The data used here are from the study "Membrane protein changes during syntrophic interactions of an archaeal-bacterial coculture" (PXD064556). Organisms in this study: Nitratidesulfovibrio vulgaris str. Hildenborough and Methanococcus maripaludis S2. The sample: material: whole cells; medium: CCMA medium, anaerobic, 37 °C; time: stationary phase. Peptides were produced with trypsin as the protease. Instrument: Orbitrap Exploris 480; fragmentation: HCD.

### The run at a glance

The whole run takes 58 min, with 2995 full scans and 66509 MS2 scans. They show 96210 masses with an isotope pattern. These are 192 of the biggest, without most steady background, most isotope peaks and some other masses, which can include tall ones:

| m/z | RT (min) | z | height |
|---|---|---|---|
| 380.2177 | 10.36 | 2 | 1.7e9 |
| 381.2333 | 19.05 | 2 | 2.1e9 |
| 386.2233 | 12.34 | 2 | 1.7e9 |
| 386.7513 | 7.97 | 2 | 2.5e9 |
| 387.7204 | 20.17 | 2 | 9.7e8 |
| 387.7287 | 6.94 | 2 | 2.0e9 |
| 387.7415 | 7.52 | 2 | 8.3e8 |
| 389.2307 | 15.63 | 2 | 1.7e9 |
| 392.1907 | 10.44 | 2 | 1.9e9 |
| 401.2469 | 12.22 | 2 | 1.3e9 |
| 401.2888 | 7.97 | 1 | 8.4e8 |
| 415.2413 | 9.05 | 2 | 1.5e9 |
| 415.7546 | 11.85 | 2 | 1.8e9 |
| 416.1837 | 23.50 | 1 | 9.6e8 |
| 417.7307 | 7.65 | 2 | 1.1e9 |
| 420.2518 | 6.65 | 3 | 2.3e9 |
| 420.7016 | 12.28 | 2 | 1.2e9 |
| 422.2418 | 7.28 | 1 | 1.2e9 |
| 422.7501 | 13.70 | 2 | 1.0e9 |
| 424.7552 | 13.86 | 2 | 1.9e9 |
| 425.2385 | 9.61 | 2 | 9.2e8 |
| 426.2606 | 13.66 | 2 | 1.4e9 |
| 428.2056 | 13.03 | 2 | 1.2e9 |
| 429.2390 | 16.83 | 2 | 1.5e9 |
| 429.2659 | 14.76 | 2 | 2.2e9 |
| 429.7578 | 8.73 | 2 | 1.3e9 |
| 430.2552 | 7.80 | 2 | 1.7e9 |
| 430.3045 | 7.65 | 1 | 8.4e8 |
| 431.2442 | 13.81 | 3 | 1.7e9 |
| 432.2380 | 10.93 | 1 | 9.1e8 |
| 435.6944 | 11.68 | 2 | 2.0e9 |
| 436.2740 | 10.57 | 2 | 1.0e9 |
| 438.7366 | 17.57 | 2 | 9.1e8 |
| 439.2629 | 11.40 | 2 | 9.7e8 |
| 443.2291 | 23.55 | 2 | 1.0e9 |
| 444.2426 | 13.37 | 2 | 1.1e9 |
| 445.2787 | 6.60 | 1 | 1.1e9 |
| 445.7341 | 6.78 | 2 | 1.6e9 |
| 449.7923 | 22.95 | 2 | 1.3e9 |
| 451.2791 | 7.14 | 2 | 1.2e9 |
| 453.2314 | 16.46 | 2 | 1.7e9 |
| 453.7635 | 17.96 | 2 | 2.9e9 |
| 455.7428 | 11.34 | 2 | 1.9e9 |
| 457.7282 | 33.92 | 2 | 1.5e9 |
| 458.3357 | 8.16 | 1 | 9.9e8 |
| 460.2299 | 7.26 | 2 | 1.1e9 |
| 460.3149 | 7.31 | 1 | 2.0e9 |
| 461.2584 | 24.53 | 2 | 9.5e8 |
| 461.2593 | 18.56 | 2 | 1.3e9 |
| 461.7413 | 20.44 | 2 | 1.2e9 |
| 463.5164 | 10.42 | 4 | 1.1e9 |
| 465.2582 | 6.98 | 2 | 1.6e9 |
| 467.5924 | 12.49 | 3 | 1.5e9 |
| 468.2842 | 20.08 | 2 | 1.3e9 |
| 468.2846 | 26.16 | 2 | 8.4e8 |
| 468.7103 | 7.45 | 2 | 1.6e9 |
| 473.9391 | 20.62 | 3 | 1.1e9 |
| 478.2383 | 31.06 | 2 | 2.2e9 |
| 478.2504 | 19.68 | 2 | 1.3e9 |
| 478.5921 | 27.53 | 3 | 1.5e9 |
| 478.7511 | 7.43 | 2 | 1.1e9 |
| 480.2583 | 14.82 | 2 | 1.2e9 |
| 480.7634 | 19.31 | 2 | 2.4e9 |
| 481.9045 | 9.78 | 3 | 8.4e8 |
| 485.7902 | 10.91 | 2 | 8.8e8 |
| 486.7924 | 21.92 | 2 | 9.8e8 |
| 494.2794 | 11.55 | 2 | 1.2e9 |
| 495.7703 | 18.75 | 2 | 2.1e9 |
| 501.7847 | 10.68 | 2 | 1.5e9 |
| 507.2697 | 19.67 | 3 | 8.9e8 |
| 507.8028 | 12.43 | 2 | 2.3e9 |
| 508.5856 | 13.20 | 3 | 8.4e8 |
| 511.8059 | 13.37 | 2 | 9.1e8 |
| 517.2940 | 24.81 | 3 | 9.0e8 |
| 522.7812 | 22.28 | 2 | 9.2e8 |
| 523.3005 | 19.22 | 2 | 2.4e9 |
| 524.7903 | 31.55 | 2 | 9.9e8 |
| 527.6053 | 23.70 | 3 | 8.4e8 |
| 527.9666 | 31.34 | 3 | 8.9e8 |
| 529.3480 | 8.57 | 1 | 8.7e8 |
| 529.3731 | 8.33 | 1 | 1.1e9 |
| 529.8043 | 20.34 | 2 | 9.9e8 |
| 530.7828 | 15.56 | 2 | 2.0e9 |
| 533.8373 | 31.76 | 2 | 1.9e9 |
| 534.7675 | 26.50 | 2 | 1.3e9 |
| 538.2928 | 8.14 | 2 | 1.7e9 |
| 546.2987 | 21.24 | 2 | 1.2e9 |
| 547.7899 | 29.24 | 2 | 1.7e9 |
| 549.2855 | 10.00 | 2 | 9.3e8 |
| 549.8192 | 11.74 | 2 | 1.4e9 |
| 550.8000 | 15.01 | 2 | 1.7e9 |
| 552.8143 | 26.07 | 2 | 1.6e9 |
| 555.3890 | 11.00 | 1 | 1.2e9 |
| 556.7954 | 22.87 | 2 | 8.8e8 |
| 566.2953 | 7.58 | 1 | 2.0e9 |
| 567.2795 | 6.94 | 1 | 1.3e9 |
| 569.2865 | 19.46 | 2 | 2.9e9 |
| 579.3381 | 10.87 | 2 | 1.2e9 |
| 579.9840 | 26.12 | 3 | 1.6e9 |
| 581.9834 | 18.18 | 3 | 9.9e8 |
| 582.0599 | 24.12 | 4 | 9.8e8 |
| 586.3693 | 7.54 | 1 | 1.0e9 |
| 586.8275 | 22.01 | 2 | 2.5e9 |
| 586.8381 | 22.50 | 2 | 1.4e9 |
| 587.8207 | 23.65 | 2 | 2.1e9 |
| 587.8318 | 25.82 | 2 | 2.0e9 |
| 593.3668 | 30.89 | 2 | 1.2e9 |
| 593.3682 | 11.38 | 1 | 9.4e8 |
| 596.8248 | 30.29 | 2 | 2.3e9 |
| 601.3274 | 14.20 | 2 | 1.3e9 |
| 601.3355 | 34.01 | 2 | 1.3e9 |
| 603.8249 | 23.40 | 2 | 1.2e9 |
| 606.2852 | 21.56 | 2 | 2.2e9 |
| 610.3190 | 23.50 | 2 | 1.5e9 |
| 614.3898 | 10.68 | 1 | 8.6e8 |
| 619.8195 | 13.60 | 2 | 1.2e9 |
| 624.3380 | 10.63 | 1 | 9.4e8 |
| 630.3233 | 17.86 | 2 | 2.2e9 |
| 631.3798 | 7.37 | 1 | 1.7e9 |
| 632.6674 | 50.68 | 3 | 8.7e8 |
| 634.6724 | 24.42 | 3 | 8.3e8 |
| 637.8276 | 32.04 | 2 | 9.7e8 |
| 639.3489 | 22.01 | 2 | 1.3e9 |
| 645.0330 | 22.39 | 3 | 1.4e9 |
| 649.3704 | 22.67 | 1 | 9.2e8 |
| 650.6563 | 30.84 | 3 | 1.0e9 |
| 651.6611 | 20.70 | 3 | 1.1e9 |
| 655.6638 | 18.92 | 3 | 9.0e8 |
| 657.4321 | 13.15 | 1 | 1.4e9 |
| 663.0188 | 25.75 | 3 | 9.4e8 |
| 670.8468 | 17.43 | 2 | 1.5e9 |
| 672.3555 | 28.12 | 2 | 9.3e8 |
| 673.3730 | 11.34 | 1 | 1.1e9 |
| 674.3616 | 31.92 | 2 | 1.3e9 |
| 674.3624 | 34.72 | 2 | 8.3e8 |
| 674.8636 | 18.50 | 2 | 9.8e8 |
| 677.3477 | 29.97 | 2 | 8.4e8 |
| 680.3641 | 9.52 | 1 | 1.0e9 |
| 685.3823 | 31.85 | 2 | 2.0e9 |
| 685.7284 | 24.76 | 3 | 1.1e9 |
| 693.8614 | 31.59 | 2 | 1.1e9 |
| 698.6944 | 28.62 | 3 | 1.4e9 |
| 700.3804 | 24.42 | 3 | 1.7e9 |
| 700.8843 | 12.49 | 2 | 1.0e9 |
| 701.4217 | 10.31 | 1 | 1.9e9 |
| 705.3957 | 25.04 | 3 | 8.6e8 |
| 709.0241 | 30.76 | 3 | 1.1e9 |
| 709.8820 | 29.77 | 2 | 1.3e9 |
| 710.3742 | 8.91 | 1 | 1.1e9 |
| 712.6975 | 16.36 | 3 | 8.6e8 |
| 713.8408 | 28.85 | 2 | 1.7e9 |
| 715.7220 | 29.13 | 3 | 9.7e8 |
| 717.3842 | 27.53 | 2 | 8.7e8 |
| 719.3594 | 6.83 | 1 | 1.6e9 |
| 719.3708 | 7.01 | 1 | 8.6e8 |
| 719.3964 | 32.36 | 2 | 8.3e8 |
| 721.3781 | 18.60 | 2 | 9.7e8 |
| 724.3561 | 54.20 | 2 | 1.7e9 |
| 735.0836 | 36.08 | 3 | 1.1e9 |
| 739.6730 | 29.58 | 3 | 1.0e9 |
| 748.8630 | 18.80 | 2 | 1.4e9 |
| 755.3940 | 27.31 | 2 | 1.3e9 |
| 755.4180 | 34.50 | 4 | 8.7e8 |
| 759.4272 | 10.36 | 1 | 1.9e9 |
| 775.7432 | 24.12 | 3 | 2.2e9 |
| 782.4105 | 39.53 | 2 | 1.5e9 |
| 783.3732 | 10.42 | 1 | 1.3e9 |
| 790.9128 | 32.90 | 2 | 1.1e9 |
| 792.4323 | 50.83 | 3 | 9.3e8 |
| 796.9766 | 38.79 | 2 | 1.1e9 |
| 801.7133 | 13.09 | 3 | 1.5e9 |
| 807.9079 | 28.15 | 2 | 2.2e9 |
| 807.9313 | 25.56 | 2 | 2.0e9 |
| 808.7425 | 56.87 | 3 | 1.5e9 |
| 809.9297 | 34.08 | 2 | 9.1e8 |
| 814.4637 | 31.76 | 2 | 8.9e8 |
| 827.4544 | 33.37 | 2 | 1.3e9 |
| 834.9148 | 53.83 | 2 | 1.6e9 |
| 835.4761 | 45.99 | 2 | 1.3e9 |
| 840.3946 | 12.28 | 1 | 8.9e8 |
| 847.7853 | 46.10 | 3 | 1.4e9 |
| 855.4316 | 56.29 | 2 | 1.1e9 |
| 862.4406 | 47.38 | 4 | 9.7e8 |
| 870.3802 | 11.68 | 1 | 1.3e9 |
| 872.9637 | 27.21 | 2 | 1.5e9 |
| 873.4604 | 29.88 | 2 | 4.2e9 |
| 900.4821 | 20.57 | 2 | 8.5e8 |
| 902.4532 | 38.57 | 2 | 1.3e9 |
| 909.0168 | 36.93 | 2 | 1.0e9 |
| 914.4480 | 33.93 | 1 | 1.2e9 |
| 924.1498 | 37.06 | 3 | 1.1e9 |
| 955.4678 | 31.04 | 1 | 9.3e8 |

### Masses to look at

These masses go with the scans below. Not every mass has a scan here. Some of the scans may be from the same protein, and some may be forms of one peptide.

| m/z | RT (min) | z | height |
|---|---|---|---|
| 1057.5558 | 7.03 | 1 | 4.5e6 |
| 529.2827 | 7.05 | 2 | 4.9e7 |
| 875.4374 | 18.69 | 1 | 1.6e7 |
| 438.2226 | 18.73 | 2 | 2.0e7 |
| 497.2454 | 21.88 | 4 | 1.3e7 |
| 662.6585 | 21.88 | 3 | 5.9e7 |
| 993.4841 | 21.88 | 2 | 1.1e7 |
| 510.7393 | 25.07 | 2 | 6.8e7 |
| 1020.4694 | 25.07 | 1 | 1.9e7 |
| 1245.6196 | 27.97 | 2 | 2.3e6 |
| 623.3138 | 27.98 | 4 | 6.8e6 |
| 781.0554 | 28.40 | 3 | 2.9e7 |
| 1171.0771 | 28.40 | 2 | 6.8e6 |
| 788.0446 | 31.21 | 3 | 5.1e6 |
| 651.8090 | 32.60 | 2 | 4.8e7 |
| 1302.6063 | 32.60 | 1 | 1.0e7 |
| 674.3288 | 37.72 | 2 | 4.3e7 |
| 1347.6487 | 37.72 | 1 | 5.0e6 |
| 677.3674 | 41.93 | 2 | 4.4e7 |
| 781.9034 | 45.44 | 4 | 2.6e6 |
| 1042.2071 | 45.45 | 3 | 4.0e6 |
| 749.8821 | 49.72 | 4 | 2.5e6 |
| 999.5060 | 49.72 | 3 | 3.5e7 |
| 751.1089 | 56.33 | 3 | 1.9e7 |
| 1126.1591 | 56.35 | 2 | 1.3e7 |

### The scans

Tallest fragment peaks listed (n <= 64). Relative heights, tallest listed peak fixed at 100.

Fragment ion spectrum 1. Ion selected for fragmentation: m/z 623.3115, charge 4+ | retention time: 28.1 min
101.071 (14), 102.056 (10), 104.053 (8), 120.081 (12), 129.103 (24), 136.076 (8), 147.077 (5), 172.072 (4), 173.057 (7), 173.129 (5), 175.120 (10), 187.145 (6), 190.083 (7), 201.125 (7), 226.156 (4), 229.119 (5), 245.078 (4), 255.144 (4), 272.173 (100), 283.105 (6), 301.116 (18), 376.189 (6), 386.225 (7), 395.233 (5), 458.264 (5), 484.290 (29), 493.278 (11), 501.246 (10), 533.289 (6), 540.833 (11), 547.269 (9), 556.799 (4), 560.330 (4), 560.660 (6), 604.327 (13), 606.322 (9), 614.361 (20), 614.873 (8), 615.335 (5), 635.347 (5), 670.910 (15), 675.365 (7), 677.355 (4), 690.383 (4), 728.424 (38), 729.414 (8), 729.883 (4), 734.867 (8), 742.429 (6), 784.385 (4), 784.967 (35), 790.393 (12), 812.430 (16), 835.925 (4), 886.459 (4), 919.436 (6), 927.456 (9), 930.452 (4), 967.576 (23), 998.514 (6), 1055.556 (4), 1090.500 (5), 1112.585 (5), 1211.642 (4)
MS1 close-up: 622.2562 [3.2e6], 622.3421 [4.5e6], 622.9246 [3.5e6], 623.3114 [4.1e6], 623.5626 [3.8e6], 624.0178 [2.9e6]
Peak labels:
y2	272.173
int. ENG	301.116
y7	812.430
b5	604.327
immonium F	120.081
b7	790.393
y1	175.120
y4	501.246
immonium E	102.056
y8	927.456
immonium M	104.053
b6	675.365
b3	386.225
b4	533.289
int. ENG-H2O	283.105
b8	919.436
int. TLKD	458.264
y11(2+)	635.347
b10	1090.500
y9	1055.556
y2-NH3	255.144
Best candidate: KWAFAADENGMTLKDPTLNDPR
Confidence: very strong, 99%
Runners-up: none found

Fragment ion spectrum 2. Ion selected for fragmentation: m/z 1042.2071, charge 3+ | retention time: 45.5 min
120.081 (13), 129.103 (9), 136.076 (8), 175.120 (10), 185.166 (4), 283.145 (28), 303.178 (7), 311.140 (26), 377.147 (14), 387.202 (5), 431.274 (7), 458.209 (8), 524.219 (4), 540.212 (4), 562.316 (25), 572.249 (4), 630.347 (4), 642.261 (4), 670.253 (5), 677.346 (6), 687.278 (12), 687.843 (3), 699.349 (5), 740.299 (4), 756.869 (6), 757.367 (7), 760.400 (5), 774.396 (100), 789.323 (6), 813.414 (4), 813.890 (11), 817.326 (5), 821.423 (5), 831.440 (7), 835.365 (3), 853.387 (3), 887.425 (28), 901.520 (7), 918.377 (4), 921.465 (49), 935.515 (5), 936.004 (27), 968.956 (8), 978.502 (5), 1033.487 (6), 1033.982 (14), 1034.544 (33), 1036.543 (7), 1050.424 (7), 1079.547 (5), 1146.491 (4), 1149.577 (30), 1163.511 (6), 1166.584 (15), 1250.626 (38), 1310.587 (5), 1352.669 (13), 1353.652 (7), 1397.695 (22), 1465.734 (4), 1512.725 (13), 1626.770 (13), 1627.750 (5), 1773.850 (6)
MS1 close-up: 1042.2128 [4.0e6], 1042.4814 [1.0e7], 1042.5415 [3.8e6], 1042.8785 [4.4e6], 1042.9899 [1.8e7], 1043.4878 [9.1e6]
Peak labels:
y11	1166.584
immonium F	120.081
y12	1352.669
y1	175.120
precursor-NH3(3+)	1036.543
y8	831.440
y10	1079.547
y7	760.400
y9	978.502
y3	387.202
b16-H2O(2+)	821.423
b6	630.347
y13	1465.734
y8-H2O	813.414
b13(2+)	687.843
Best candidate: KTVSDVTGISEEQLATLWSTFASTGKPDR
Confidence: strong, 90%
Runners-up: none found
Likely also present: FYFNDFTDLFPDMKQR/2 at m/z 1042.49, with y2 303.178, b2 311.140, y3 431.274, b3 458.209, y4 562.316, b4 572.249, y5 677.346, b5 687.278, y6 774.396, y7 921.465, y8 1034.544, b8 1050.424, y9 1149.577, b9 1163.511, y10 1250.626, y11 1397.695, y12 1512.725, y13 1626.770

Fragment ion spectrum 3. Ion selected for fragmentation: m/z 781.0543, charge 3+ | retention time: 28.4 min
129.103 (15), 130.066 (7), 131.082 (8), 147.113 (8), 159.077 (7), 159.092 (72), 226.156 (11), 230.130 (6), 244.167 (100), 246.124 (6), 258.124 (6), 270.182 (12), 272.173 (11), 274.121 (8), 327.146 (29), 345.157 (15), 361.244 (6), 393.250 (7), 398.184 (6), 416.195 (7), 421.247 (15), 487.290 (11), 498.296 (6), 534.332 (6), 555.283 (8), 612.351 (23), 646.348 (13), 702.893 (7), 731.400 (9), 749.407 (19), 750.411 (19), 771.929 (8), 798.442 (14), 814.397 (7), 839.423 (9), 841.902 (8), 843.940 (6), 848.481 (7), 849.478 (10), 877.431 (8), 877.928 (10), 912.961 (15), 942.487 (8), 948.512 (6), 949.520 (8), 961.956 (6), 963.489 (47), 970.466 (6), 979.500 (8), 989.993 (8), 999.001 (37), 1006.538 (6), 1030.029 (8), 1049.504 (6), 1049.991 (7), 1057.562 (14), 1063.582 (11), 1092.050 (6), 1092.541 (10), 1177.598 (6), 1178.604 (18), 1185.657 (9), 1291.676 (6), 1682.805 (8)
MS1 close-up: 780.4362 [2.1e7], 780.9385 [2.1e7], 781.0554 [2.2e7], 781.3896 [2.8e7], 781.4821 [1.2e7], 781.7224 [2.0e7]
Peak labels:
y2	244.167
immonium W	159.092
y17(2+)	963.489
y18(2+)	999.001
b3-H2O	327.146
b3	345.157
y16(2+)	912.961
y1-H2O	129.103
y10	1057.562
y7	798.442
y4	487.290
y2-H2O	226.156
y11	1185.657
y15(2+)	839.423
int. PVDKD	555.283
a2	131.082
y18-H2O(2+)	989.993
y1	147.113
int. SW	274.121
b4	416.195
b2	159.077
int. SW-CO	246.124
int. WA	258.124
b4-H2O	398.184
y19(2+)	1092.050
b19(2+)	1049.504
int. WA-CO	230.130
Best candidate: ASWATFDDYVKGTTPVDKDPK
Confidence: very strong, 99%
Runners-up: none found
Likely also present: VGLLDVDVHGPSVPR/2 at m/z 780.44, with b3 270.182, y2 272.173, b5 498.296, y6 612.351, y7 749.407, y8 848.481, y11 1177.598

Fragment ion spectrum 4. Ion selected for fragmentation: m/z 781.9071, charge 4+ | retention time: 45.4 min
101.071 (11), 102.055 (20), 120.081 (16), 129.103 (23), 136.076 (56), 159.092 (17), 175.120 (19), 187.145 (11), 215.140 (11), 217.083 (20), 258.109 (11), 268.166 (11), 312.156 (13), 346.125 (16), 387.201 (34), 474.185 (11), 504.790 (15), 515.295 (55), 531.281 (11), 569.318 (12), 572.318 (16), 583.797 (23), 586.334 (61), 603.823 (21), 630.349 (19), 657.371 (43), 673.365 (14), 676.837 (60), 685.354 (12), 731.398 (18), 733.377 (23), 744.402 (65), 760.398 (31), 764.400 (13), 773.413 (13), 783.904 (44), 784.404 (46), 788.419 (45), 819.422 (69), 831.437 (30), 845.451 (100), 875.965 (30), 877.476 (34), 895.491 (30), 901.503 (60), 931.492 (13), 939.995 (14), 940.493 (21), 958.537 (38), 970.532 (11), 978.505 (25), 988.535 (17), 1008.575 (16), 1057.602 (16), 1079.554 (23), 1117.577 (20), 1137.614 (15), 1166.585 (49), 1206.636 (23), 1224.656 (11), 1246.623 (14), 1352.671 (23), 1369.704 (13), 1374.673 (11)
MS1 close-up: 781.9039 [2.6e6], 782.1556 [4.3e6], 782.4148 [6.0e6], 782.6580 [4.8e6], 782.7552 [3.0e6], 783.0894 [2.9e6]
Same neutral mass as scan 2, at another charge and at about the same time. Recurring here: scan 2's y1, y3, y7, y8, y9, y10, y11 and y12.
Peak labels:
y15(2+)	819.422
b9	901.503
y12(2+)	676.837
y4	515.295
y11	1166.585
y14(2+) M+1	784.404
b8	788.419
y14(2+)	783.904
y3	387.201
y7	760.398
y16(2+)	875.965
y8	831.437
y9	978.505
y12	1352.671
y13(2+)	733.377
y11(2+)	583.797
y10	1079.554
y17(2+) M+1	940.493
immonium E	102.055
int. SE	217.083
b11	1117.577
b6	630.349
y1	175.120
b7	731.398
immonium W	159.092
b10	988.535
y5	572.318
int. SEE	346.125
immonium F	120.081
y6	673.365
b12	1246.623
y17(2+)	939.995
b26(2+)	1369.704
b10-H2O	970.532
int. TL	215.140
b5	531.281
immonium Q	101.071
int. EQ	258.109
b13	1374.673
int. TL-CO	187.145
int. SEEQ	474.185
Best candidate: KTVSDVTGISEEQLATLWSTFASTGKPDR
Confidence: very strong, 99%
Runners-up: none found
Likely also present: ETHVLTTIIESYITSAAPVGSR/3 at m/z 782.42, with y6 586.334, y7 657.371, y8 744.402, y9 845.451, b8 895.491, y10 958.537, b9 1008.575, b10 1137.614, b11 1224.656

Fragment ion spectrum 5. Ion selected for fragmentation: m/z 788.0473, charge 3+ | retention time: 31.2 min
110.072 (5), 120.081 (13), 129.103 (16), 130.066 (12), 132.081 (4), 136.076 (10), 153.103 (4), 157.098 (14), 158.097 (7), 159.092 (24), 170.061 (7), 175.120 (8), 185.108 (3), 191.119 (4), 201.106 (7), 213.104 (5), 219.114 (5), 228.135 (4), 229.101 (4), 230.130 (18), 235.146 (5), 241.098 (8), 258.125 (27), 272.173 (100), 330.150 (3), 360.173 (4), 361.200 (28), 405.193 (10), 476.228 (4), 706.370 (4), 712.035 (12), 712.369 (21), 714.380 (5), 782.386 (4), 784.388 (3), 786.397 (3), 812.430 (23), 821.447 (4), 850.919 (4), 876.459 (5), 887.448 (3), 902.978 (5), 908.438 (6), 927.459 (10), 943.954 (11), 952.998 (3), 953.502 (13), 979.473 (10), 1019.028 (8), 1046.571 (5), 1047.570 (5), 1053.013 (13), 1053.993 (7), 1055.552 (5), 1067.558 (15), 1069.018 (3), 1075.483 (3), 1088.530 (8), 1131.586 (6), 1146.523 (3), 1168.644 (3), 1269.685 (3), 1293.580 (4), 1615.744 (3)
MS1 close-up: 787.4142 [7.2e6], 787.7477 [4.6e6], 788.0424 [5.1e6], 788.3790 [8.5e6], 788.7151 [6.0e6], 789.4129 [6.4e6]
Against scan 1, the neutral mass is about 128.10 Da lighter. The peaks in common include scan 1's y1, y2, y7, y8 and y9. Shifted by that mass: scan 1's b3 to 258.125 (b2 here), b4 to 405.193 (b3 here), b5 to 476.228 (b4 here).
Peak labels:
y2	272.173
b2	258.125
immonium W	159.092
y7	812.430
a2	230.130
y19(2+)	1053.013
immonium F	120.081
y17(2+)	943.954
y18(2+)	979.473
y8	927.459
b3	405.193
y1	175.120
y20(2+)	1088.530
y16(2+)	908.438
y9	1055.552
int. AF	219.114
int. AF-CO	191.119
b4	476.228
int. LN	228.135
y15(2+)	850.919
y11	1269.685
y10	1168.644
y14(2+)	786.397
Best candidate: WAFAADENGMTLKDPTLNDPR
Confidence: very strong, 99%
Runners-up: none found

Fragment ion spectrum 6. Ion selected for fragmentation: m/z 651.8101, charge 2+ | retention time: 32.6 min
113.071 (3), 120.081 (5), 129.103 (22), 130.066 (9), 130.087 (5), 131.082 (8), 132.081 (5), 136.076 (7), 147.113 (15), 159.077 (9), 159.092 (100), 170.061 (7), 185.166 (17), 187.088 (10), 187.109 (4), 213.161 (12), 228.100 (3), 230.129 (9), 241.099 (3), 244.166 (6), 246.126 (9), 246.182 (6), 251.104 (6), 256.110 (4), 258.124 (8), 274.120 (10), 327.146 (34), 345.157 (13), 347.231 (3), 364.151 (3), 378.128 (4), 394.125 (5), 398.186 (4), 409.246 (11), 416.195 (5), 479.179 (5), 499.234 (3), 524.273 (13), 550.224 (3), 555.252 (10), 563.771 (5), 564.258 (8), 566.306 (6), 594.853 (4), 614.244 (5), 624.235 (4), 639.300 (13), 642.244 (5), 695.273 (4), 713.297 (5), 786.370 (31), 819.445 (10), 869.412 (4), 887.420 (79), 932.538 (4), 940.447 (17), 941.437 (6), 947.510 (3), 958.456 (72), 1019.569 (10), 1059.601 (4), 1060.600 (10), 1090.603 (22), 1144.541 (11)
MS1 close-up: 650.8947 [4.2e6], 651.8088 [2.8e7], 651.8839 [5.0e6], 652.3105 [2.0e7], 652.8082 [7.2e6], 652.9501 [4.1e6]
Compared with scan 3, this peptide measures about 1038.54 Da lighter. Shared peaks include scan 3's b2, b3, b4 and y1.
Peak labels:
immonium W	159.092
y7	887.420
y8	958.456
b3-H2O	327.146
y6	786.370
y1-H2O	129.103
y8-H2O	940.447
y1	147.113
b3	345.157
y5	639.300
y4	524.273
y3	409.246
y9	1144.541
int. SW	274.120
int. SW-CO	246.126
b2	159.077
int. WA-CO	230.129
y9-NH3(2+)	564.258
int. WA	258.124
a2	131.082
immonium Y	136.076
y2	246.182
y8-NH3	941.437
y1-NH3	130.087
int. TFDD	479.179
immonium F	120.081
int. DDY	394.125
b4	416.195
y9-H2O(2+)	563.771
b4-H2O	398.186
int. FDD	378.128
int. SW-H2O	256.110
y7-H2O	869.412
b5-H2O	499.234
int. TFD	364.151
Best candidate: ASWATFDDYVK
Confidence: very strong, 99%
Runners-up: none found
Likely also present: VLASIEETLSIK/2 at m/z 651.88, with b2 213.161, y3 347.231, y7 819.445, y8 932.538, y9 1019.569, y10 1090.603

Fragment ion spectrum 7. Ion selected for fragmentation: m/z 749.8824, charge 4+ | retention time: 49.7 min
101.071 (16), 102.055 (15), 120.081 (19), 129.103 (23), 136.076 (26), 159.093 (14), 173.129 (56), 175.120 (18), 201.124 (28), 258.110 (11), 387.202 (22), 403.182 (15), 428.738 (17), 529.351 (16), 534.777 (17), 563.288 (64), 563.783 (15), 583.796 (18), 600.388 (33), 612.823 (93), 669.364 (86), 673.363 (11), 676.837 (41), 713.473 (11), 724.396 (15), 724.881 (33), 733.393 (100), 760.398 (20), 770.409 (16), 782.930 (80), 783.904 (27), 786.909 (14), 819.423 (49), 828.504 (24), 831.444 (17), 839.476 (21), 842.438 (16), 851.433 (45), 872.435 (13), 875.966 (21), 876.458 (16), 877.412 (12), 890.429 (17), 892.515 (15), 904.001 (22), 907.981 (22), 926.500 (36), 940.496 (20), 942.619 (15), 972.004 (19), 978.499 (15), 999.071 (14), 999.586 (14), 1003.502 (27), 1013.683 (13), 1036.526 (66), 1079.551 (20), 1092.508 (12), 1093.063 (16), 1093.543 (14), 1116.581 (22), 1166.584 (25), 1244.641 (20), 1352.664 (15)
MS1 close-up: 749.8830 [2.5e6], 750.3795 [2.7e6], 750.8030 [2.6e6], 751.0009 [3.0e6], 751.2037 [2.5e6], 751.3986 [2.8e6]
Compared with scan 4, the neutral mass is about 128.10 Da lighter. Shared peaks include that scan's y10, y11, y11(2+), y12, y12(2+), y14(2+), y15(2+) and y16(2+). Shifted by that mass: scan 4's b5 to 403.182 (b4 here).
Peak labels:
a2	173.129
y15(2+)	819.423
y12(2+)	676.837
b2	201.124
y14(2+)	783.904
y11	1166.584
y3	387.202
y16(2+)	875.966
y7	760.398
y10	1079.551
immonium F	120.081
y1	175.120
y11(2+)	583.796
y8	831.444
immonium Q	101.071
b9-H2O	842.438
immonium E	102.055
b4	403.182
y12	1352.664
y9	978.499
immonium W	159.093
y6	673.363
Best candidate: TVSDVTGISEEQLATLWSTFASTGKPDR
Confidence: very strong, 99%
Runners-up: none found

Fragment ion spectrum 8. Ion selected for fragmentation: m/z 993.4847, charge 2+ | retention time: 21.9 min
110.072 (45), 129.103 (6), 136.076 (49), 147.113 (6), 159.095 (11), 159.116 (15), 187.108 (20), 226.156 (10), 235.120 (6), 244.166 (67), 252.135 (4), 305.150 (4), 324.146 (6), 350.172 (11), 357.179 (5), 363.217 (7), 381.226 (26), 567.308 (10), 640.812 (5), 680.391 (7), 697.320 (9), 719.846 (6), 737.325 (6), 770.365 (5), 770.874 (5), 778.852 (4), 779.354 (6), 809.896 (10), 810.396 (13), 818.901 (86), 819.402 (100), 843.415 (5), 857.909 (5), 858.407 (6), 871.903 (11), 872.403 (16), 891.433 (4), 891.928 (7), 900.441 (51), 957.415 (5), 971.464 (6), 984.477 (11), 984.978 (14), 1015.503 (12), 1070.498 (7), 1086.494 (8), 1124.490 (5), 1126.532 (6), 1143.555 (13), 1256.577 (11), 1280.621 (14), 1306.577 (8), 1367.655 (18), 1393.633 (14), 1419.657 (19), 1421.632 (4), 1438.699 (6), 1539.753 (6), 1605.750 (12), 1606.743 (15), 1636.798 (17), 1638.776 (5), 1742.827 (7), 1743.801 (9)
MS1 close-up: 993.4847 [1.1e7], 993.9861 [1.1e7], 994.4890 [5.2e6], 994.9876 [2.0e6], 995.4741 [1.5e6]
Peak labels:
y14(2+) M+1	819.402
y14(2+)	818.901
y2	244.166
y15(2+)	900.441
immonium Y	136.076
immonium H	110.072
y3	381.226
b2	187.108
b13	1419.657
y11	1367.655
y14	1636.798
b15(2+) M+1	872.403
b14 M+1	1606.743
a2	159.116
precursor-NH3(2+)	984.978
y10	1280.621
y14-NH3(2+)	810.396
y9	1143.555
y8	1015.503
b14	1605.750
b15(2+)	871.903
immonium W	159.095
precursor-H2O(2+)	984.477
b3	350.172
y2-H2O	226.156
y14-H2O(2+)	809.896
y4	567.308
b10	1086.494
b12	1306.577
y3-H2O	363.217
y5	680.391
y15-NH3(2+)	891.928
y1-H2O	129.103
y12(2+)	719.846
y12	1438.699
y9-NH3	1126.532
y1	147.113
int. WH	324.146
int. HP	235.120
y13	1539.753
b9	971.464
b8	843.415
y13(2+)	770.365
int. PTAS	357.179
y10(2+)	640.812
y15-H2O(2+)	891.433
Best candidate: SVYPTASHQDGYLWHPK
Confidence: very strong, 99%
Runners-up: none found

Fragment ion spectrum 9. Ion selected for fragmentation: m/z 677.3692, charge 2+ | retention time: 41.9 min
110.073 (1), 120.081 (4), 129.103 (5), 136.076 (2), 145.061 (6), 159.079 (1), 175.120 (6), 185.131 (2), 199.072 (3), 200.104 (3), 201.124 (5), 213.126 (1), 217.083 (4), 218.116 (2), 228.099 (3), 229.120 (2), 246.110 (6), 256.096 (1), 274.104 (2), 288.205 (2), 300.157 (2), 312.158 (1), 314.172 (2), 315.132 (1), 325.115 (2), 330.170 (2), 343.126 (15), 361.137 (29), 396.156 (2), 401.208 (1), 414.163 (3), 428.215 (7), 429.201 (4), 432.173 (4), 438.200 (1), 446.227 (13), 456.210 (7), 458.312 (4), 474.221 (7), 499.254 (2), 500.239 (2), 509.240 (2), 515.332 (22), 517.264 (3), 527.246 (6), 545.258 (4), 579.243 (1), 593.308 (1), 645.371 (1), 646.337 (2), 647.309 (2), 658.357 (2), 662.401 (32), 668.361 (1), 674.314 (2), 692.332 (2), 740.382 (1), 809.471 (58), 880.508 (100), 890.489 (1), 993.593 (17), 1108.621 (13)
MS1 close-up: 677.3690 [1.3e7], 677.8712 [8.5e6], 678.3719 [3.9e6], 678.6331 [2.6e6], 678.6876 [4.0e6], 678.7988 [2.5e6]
Peak labels:
y8	880.508
y7	809.471
y6	662.401
b4	361.137
y5	515.332
y9	993.593
b4-H2O	343.126
a5	446.227
y10	1108.621
b5-H2O	456.210
b5	474.221
b3	246.110
b6-H2O	527.246
b2	145.061
y1	175.120
int. DI-CO	201.124
b6	545.258
immonium F	120.081
y4	458.312
int. TD	217.083
b3-H2O	228.099
int. TD-H2O	199.072
a6	517.264
int. DI	229.120
int. DIA	300.157
y2	288.205
b7-H2O	674.314
b7	692.332
int. GTD	274.104
int. TDI	330.170
a3	218.116
int. IA	185.131
int. GTD-H2O	256.096
precursor-H2O(2+)	668.361
y6-NH3	645.371
int. TDI-H2O	312.158
int. GT	159.079
int. TDIA	401.208
Best candidate: SGTDIAFFGGLIR
Confidence: very strong, 99%
Runners-up: none found

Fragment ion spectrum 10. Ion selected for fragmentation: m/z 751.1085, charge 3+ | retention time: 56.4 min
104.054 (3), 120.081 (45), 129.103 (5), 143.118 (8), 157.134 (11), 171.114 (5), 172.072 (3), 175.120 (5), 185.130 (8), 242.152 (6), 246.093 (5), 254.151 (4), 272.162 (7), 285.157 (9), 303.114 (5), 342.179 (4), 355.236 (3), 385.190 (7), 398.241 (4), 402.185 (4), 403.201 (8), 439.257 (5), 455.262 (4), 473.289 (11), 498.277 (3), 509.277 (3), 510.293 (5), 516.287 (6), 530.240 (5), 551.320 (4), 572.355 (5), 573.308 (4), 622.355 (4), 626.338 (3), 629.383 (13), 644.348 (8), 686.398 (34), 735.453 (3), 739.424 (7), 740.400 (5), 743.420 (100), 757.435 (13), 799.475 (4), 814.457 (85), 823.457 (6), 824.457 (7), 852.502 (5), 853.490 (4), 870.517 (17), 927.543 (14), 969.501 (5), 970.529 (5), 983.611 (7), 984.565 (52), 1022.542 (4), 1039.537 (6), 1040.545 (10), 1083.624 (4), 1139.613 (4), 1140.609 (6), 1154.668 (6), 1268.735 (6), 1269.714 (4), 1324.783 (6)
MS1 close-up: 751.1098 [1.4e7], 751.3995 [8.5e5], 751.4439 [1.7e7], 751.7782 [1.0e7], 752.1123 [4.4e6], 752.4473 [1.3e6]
Peak labels:
y8	743.420
y9	814.457
y11	984.565
y7	686.398
b8	870.517
y10	927.543
y6	629.383
b7	757.435
y4	473.289
a2	157.134
int. LGN	285.157
b6	644.348
b4	403.201
b2	185.130
int. LG-CO	143.118
b9	983.611
b3	272.162
b7-H2O	739.424
b4-H2O	385.190
int. IQ	242.152
b5	516.287
b11	1154.668
b13	1324.783
y1	175.120
int. LG	171.114
b8-H2O	852.502
y5	572.355
b7-NH3	740.400
int. GNIG	342.179
int. LLGN	398.241
b3-H2O	254.151
b8-NH3	853.490
immonium M	104.054
int. GN	172.072
b5-H2O	498.277
int. IQL	355.236
b6-H2O	626.338
Best candidate: ALSMIQLLLGNIGIAGGGVNALR
Confidence: very strong, 99%
Runners-up: none found

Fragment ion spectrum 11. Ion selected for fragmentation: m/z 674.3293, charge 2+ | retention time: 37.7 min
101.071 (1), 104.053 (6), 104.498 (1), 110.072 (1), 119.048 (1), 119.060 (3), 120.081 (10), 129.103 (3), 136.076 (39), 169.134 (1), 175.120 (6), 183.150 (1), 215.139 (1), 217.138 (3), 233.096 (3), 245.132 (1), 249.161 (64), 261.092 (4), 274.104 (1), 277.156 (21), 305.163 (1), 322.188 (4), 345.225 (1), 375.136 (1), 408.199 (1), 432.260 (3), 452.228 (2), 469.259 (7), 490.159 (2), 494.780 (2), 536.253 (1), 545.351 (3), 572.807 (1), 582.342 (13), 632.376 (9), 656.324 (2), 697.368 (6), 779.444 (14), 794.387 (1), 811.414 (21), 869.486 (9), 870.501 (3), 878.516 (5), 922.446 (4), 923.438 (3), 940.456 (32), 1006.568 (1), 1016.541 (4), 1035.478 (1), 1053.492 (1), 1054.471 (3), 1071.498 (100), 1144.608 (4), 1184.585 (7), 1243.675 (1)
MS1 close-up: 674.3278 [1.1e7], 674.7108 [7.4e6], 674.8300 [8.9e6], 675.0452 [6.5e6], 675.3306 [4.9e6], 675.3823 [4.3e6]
Peak labels:
y8	1071.498
a2	249.161
immonium Y	136.076
y7	940.456
y6	811.414
b2	277.156
y4	582.342
immonium F	120.081
y3	469.259
y9	1184.585
y1	175.120
y5	697.368
immonium M	104.053
y2	322.188
y7-H2O	922.446
int. ME	261.092
int. ME-CO	233.096
y8-NH3	1054.471
y7-NH3	923.438
int. IM-CO	217.138
int. MEND	490.159
y3-NH3	452.228
y8(2+)	536.253
y8-H2O	1053.492
b3	408.199
y2-NH3	305.163
y6-NH3	794.387
int. MEN	375.136
int. IM	245.132
Best candidate: YIMENDLFFR
Confidence: very strong, 99%
Runners-up: none found
Likely also present: KPILTDSGGFQVFSLSGLR/3 at m/z 674.71, with y3 345.225, y4 432.260, y6 632.376, y7 779.444, y8 878.516, y9 1006.568, b10 1016.541, b11 1144.608, b12 1243.675

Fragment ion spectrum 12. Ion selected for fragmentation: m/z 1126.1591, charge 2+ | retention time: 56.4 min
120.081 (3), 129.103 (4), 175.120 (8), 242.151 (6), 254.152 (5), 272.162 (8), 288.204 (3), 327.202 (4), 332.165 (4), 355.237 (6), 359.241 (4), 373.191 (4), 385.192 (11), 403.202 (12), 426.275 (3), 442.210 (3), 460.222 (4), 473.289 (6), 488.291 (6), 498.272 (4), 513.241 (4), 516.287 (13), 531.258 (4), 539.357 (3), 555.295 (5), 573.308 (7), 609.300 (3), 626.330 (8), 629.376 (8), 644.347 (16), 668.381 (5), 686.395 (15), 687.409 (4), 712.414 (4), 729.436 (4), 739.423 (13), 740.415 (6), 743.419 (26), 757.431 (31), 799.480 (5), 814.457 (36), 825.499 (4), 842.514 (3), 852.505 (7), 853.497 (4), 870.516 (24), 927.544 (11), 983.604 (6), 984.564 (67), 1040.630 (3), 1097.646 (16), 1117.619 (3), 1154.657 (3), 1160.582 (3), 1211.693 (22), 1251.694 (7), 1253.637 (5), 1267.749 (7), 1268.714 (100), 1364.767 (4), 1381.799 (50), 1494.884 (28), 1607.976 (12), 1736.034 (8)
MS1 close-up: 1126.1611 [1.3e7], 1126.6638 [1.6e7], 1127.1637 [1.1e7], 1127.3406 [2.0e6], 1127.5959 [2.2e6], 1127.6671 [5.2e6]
Same neutral mass as scan 10, in a different charge state and at about the same time. Shared peaks include that scan's y1, y4, y6, y7, y8, y9, y10 and y11.
Peak labels:
y14	1268.714
y11	984.564
y15	1381.799
y9	814.457
b7	757.431
y16	1494.884
y8	743.419
b8	870.516
y13	1211.693
y12	1097.646
b6	644.347
y7	686.395
b5	516.287
b7-H2O	739.423
b4	403.202
y17	1607.976
y10	927.544
b4-H2O	385.192
b3	272.162
b6-H2O	626.330
y18	1736.034
y1	175.120
y6	629.376
b8-H2O	852.505
b12	1267.749
y14-NH3	1251.694
b9	983.604
y4	473.289
int. IQL	355.237
a5	488.291
int. IQ	242.151
b3-H2O	254.152
b8-NH3	853.497
b5-H2O	498.272
a7	729.436
y3	359.241
y15-NH3	1364.767
int. LSM	332.165
int. MIQ	373.191
int. SMIQ	460.222
y2	288.204
b10	1040.630
b11	1154.657
Best candidate: ALSMIQLLLGNIGIAGGGVNALR
Confidence: very strong, 99%
Runners-up: none found

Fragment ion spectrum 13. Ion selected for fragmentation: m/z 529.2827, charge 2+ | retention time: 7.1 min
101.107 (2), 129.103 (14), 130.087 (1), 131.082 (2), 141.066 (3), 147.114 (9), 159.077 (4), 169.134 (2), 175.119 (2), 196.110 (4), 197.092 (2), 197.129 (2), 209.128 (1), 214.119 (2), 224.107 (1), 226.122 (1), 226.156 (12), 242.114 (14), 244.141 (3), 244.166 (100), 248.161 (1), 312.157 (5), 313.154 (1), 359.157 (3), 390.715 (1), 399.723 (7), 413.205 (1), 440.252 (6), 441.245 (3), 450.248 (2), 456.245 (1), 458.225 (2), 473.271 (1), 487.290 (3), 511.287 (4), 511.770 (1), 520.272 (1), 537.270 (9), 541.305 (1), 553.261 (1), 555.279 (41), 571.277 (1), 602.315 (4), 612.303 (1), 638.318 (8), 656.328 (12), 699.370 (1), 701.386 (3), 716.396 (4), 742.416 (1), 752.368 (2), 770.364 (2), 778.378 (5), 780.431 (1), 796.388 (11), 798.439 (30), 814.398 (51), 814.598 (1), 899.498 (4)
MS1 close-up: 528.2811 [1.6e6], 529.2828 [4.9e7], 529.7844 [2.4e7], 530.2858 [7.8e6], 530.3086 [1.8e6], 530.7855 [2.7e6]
Against scan 3, this peptide measures about 1283.59 Da lighter. Recurring here: scan 3's y1, y2, y4 and y7. Shifted by that mass, divided by the ion's charge: that scan's y19(2+) to 450.248 (y8(2+) here).
Peak labels:
y2	244.166
b8	814.398
int. PVDKD	555.279
y7	798.439
b3-H2O	242.114
y1-H2O	129.103
y2-H2O	226.156
b8-H2O	796.388
y1	147.114
y7(2+)	399.723
int. PVDK	440.252
int. PVD	312.157
y5	602.315
b2	159.077
y6	701.386
y8-H2O(2+)	441.245
y4	487.290
int. DKD	359.157
b2-H2O	141.066
a2	131.082
int. PV-CO	169.134
y8(2+)	450.248
immonium K	101.107
int. PV	197.129
int. VDKD	458.225
int. TPVD	413.205
b6	571.277
b7	699.370
precursor-H2O(2+)	520.272
y7-H2O(2+)	390.715
y7-H2O	780.431
y1-NH3	130.087
b5	456.245
b6-H2O	553.261
Best candidate: GTTPVDKDPK
Confidence: very strong, 99%
Runners-up: none found

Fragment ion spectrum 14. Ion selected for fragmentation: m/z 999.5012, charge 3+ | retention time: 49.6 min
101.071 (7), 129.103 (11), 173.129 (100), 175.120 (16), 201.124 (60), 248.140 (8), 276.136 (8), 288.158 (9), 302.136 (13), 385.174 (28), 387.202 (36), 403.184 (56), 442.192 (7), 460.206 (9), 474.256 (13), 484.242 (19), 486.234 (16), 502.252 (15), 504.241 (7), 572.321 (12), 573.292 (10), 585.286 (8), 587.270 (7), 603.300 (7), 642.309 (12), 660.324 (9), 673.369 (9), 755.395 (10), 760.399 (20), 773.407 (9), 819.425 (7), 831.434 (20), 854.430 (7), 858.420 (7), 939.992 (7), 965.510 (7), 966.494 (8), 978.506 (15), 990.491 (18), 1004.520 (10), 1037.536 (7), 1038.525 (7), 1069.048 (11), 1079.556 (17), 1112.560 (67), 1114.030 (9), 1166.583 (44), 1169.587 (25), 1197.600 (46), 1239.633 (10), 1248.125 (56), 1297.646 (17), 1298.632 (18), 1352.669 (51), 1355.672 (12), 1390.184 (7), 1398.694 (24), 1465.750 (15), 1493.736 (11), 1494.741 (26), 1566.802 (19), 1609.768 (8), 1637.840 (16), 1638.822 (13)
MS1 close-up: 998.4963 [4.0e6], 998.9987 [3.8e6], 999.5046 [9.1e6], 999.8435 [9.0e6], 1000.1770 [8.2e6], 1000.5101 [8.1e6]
The same neutral mass as scan 7, at another charge and at about the same time. The peaks in common include scan 7's y6, y7, y8, y9, y10, y11, y12 and y15(2+).
Peak labels:
a2	173.129
y20(2+)	1112.560
b2	201.124
b4	403.184
y23(2+)	1248.125
y12	1352.669
y22(2+)	1197.600
y11	1166.583
y3	387.202
b4-H2O	385.174
y26(2+)	1398.694
y8	831.434
y7	760.399
b5-H2O	484.242
y14	1566.802
y10	1079.556
y15	1637.840
y1	175.120
y9	978.506
y13	1465.750
b5	502.252
a5	474.256
int. VSD	302.136
b7-H2O	642.309
y5	572.321
y19(2+)	1069.048
y18(2+)	1004.520
y23-NH3(2+)	1239.633
b8-H2O	755.395
b7	660.324
y6	673.369
b3	288.158
b8	773.407
b6-H2O	585.286
y17(2+)	939.992
b6	603.300
y15(2+)	819.425
immonium Q	101.071
y26-NH3(2+)	1390.184
Best candidate: TVSDVTGISEEQLATLWSTFASTGKPDR
Confidence: very strong, 99%
Runners-up: none found

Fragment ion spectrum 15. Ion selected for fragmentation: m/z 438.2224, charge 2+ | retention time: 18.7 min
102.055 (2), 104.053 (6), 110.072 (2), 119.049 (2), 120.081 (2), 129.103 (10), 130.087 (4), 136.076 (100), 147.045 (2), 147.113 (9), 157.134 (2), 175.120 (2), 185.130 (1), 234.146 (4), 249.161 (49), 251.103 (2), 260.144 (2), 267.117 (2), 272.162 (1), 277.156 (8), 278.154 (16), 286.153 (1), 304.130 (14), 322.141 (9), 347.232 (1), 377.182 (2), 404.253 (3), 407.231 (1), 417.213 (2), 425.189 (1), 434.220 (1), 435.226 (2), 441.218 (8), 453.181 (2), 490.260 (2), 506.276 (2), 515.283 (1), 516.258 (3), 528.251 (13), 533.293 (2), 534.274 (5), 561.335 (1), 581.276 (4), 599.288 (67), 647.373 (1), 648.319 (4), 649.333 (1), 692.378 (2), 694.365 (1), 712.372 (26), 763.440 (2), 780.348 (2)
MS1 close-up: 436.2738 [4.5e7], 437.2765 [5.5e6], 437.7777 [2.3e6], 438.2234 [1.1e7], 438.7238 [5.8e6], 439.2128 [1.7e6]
Peak labels:
immonium Y	136.076
y5	599.288
a2	249.161
y6	712.372
y2	278.154
int. ASY-H2O	304.130
y4	528.251
y1-H2O	129.103
y1	147.113
int. ASY	322.141
y3	441.218
b2	277.156
immonium M	104.053
y1-NH3	130.087
y5-H2O	581.276
b4-H2O	417.213
int. SY	251.103
y2-H2O	260.144
int. ASYM	453.181
int. LA-CO	157.134
b4	435.226
int. LA	185.130
a4	407.231
int. LAS	272.162
y6-H2O	694.365
Best candidate: YLASYMK
Confidence: very strong, 99%
Runners-up: none found

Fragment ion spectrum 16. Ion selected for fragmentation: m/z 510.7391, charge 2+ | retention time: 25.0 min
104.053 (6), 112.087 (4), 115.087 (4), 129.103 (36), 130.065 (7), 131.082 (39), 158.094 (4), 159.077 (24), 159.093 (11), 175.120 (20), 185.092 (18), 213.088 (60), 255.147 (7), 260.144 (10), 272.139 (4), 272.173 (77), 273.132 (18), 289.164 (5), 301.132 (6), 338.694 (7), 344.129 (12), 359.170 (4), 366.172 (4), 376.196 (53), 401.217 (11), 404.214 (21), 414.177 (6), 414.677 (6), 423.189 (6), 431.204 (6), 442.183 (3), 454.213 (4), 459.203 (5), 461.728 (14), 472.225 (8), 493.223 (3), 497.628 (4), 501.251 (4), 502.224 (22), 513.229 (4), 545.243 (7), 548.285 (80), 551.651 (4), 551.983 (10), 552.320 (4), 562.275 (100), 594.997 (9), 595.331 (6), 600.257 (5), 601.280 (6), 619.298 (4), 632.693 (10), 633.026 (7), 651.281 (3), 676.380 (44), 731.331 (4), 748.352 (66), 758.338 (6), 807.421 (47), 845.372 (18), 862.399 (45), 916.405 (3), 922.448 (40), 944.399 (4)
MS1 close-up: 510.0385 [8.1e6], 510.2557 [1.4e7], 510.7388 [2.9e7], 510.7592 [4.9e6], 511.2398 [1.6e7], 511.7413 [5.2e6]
Peak labels:
y4	562.275
y5	748.352
y3	376.196
y6	862.399
a2	131.082
b2	159.077
precursor-NH3(2+)	502.224
y1	175.120
y4-NH3(2+)	273.132
y6-NH3	845.372
immonium W	159.093
y6-NH3(2+)	423.189
a4	431.204
int. NW	301.132
b4	459.203
y2	289.164
y5-NH3	731.331
y2-NH3	272.139
y5-NH3(2+)	366.172
immonium R-NH3	112.087
y3-NH3	359.170
y1-NH3	158.094
y7-NH3	916.405
Best candidate: SANWWSNR
Confidence: very strong, 99%
Runners-up: none found

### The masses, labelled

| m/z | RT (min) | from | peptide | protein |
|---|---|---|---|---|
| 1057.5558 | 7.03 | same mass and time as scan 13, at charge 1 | GTTPVDKDPK | fdnG-2 |
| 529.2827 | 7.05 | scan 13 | GTTPVDKDPK | fdnG-2 |
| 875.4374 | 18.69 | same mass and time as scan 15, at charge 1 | YLASYMK | fdnG-2 |
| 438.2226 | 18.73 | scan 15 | YLASYMK | fdnG-2 |
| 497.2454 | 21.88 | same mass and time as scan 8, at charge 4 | SVYPTASHQDGYLWHPK | fdnG-2 |
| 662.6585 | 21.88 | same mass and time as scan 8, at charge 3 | SVYPTASHQDGYLWHPK | fdnG-2 |
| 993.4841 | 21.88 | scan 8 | SVYPTASHQDGYLWHPK | fdnG-2 |
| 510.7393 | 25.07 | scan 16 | SANWWSNR | fdnG-2 |
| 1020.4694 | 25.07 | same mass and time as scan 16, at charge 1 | SANWWSNR | fdnG-2 |
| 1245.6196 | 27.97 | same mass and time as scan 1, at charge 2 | KWAFAADENGMTLKDPTLNDPR | fdnG-2 |
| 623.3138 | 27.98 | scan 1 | KWAFAADENGMTLKDPTLNDPR | fdnG-2 |
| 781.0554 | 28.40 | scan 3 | ASWATFDDYVKGTTPVDKDPK | fdnG-2 |
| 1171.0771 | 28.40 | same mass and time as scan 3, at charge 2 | ASWATFDDYVKGTTPVDKDPK | fdnG-2 |
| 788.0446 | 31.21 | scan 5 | WAFAADENGMTLKDPTLNDPR | fdnG-2 |
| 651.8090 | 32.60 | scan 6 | ASWATFDDYVK | fdnG-2 |
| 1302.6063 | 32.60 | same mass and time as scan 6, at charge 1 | ASWATFDDYVK | fdnG-2 |
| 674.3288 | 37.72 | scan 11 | YIMENDLFFR | fdnG-2 |
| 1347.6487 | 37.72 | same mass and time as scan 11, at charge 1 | YIMENDLFFR | fdnG-2 |
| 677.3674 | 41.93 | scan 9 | SGTDIAFFGGLIR | fdnG-2 |
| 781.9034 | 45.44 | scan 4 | KTVSDVTGISEEQLATLWSTFASTGKPDR | fdnG-2 |
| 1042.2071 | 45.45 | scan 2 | KTVSDVTGISEEQLATLWSTFASTGKPDR | fdnG-2 |
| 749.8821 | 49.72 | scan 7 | TVSDVTGISEEQLATLWSTFASTGKPDR | fdnG-2 |
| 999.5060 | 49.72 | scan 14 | TVSDVTGISEEQLATLWSTFASTGKPDR | fdnG-2 |
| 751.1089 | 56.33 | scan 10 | ALSMIQLLLGNIGIAGGGVNALR | fdnG-2 |
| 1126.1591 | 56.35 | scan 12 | ALSMIQLLLGNIGIAGGGVNALR | fdnG-2 |

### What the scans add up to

- Scans 1, 2, 3, 4, 5, 6, 7, 8, 9, 10, 11, 12, 13, 14, 15 and 16: 13 peptides of Formate dehydrogenase, alpha subunit, selenocysteine-containing (fdnG-2, Q728X0, Nitratidesulfovibrio vulgaris). These scans cover residues 271-293, 331-352, 368-396, 418-440, 467-495 and 498-521 of its 1003 residues.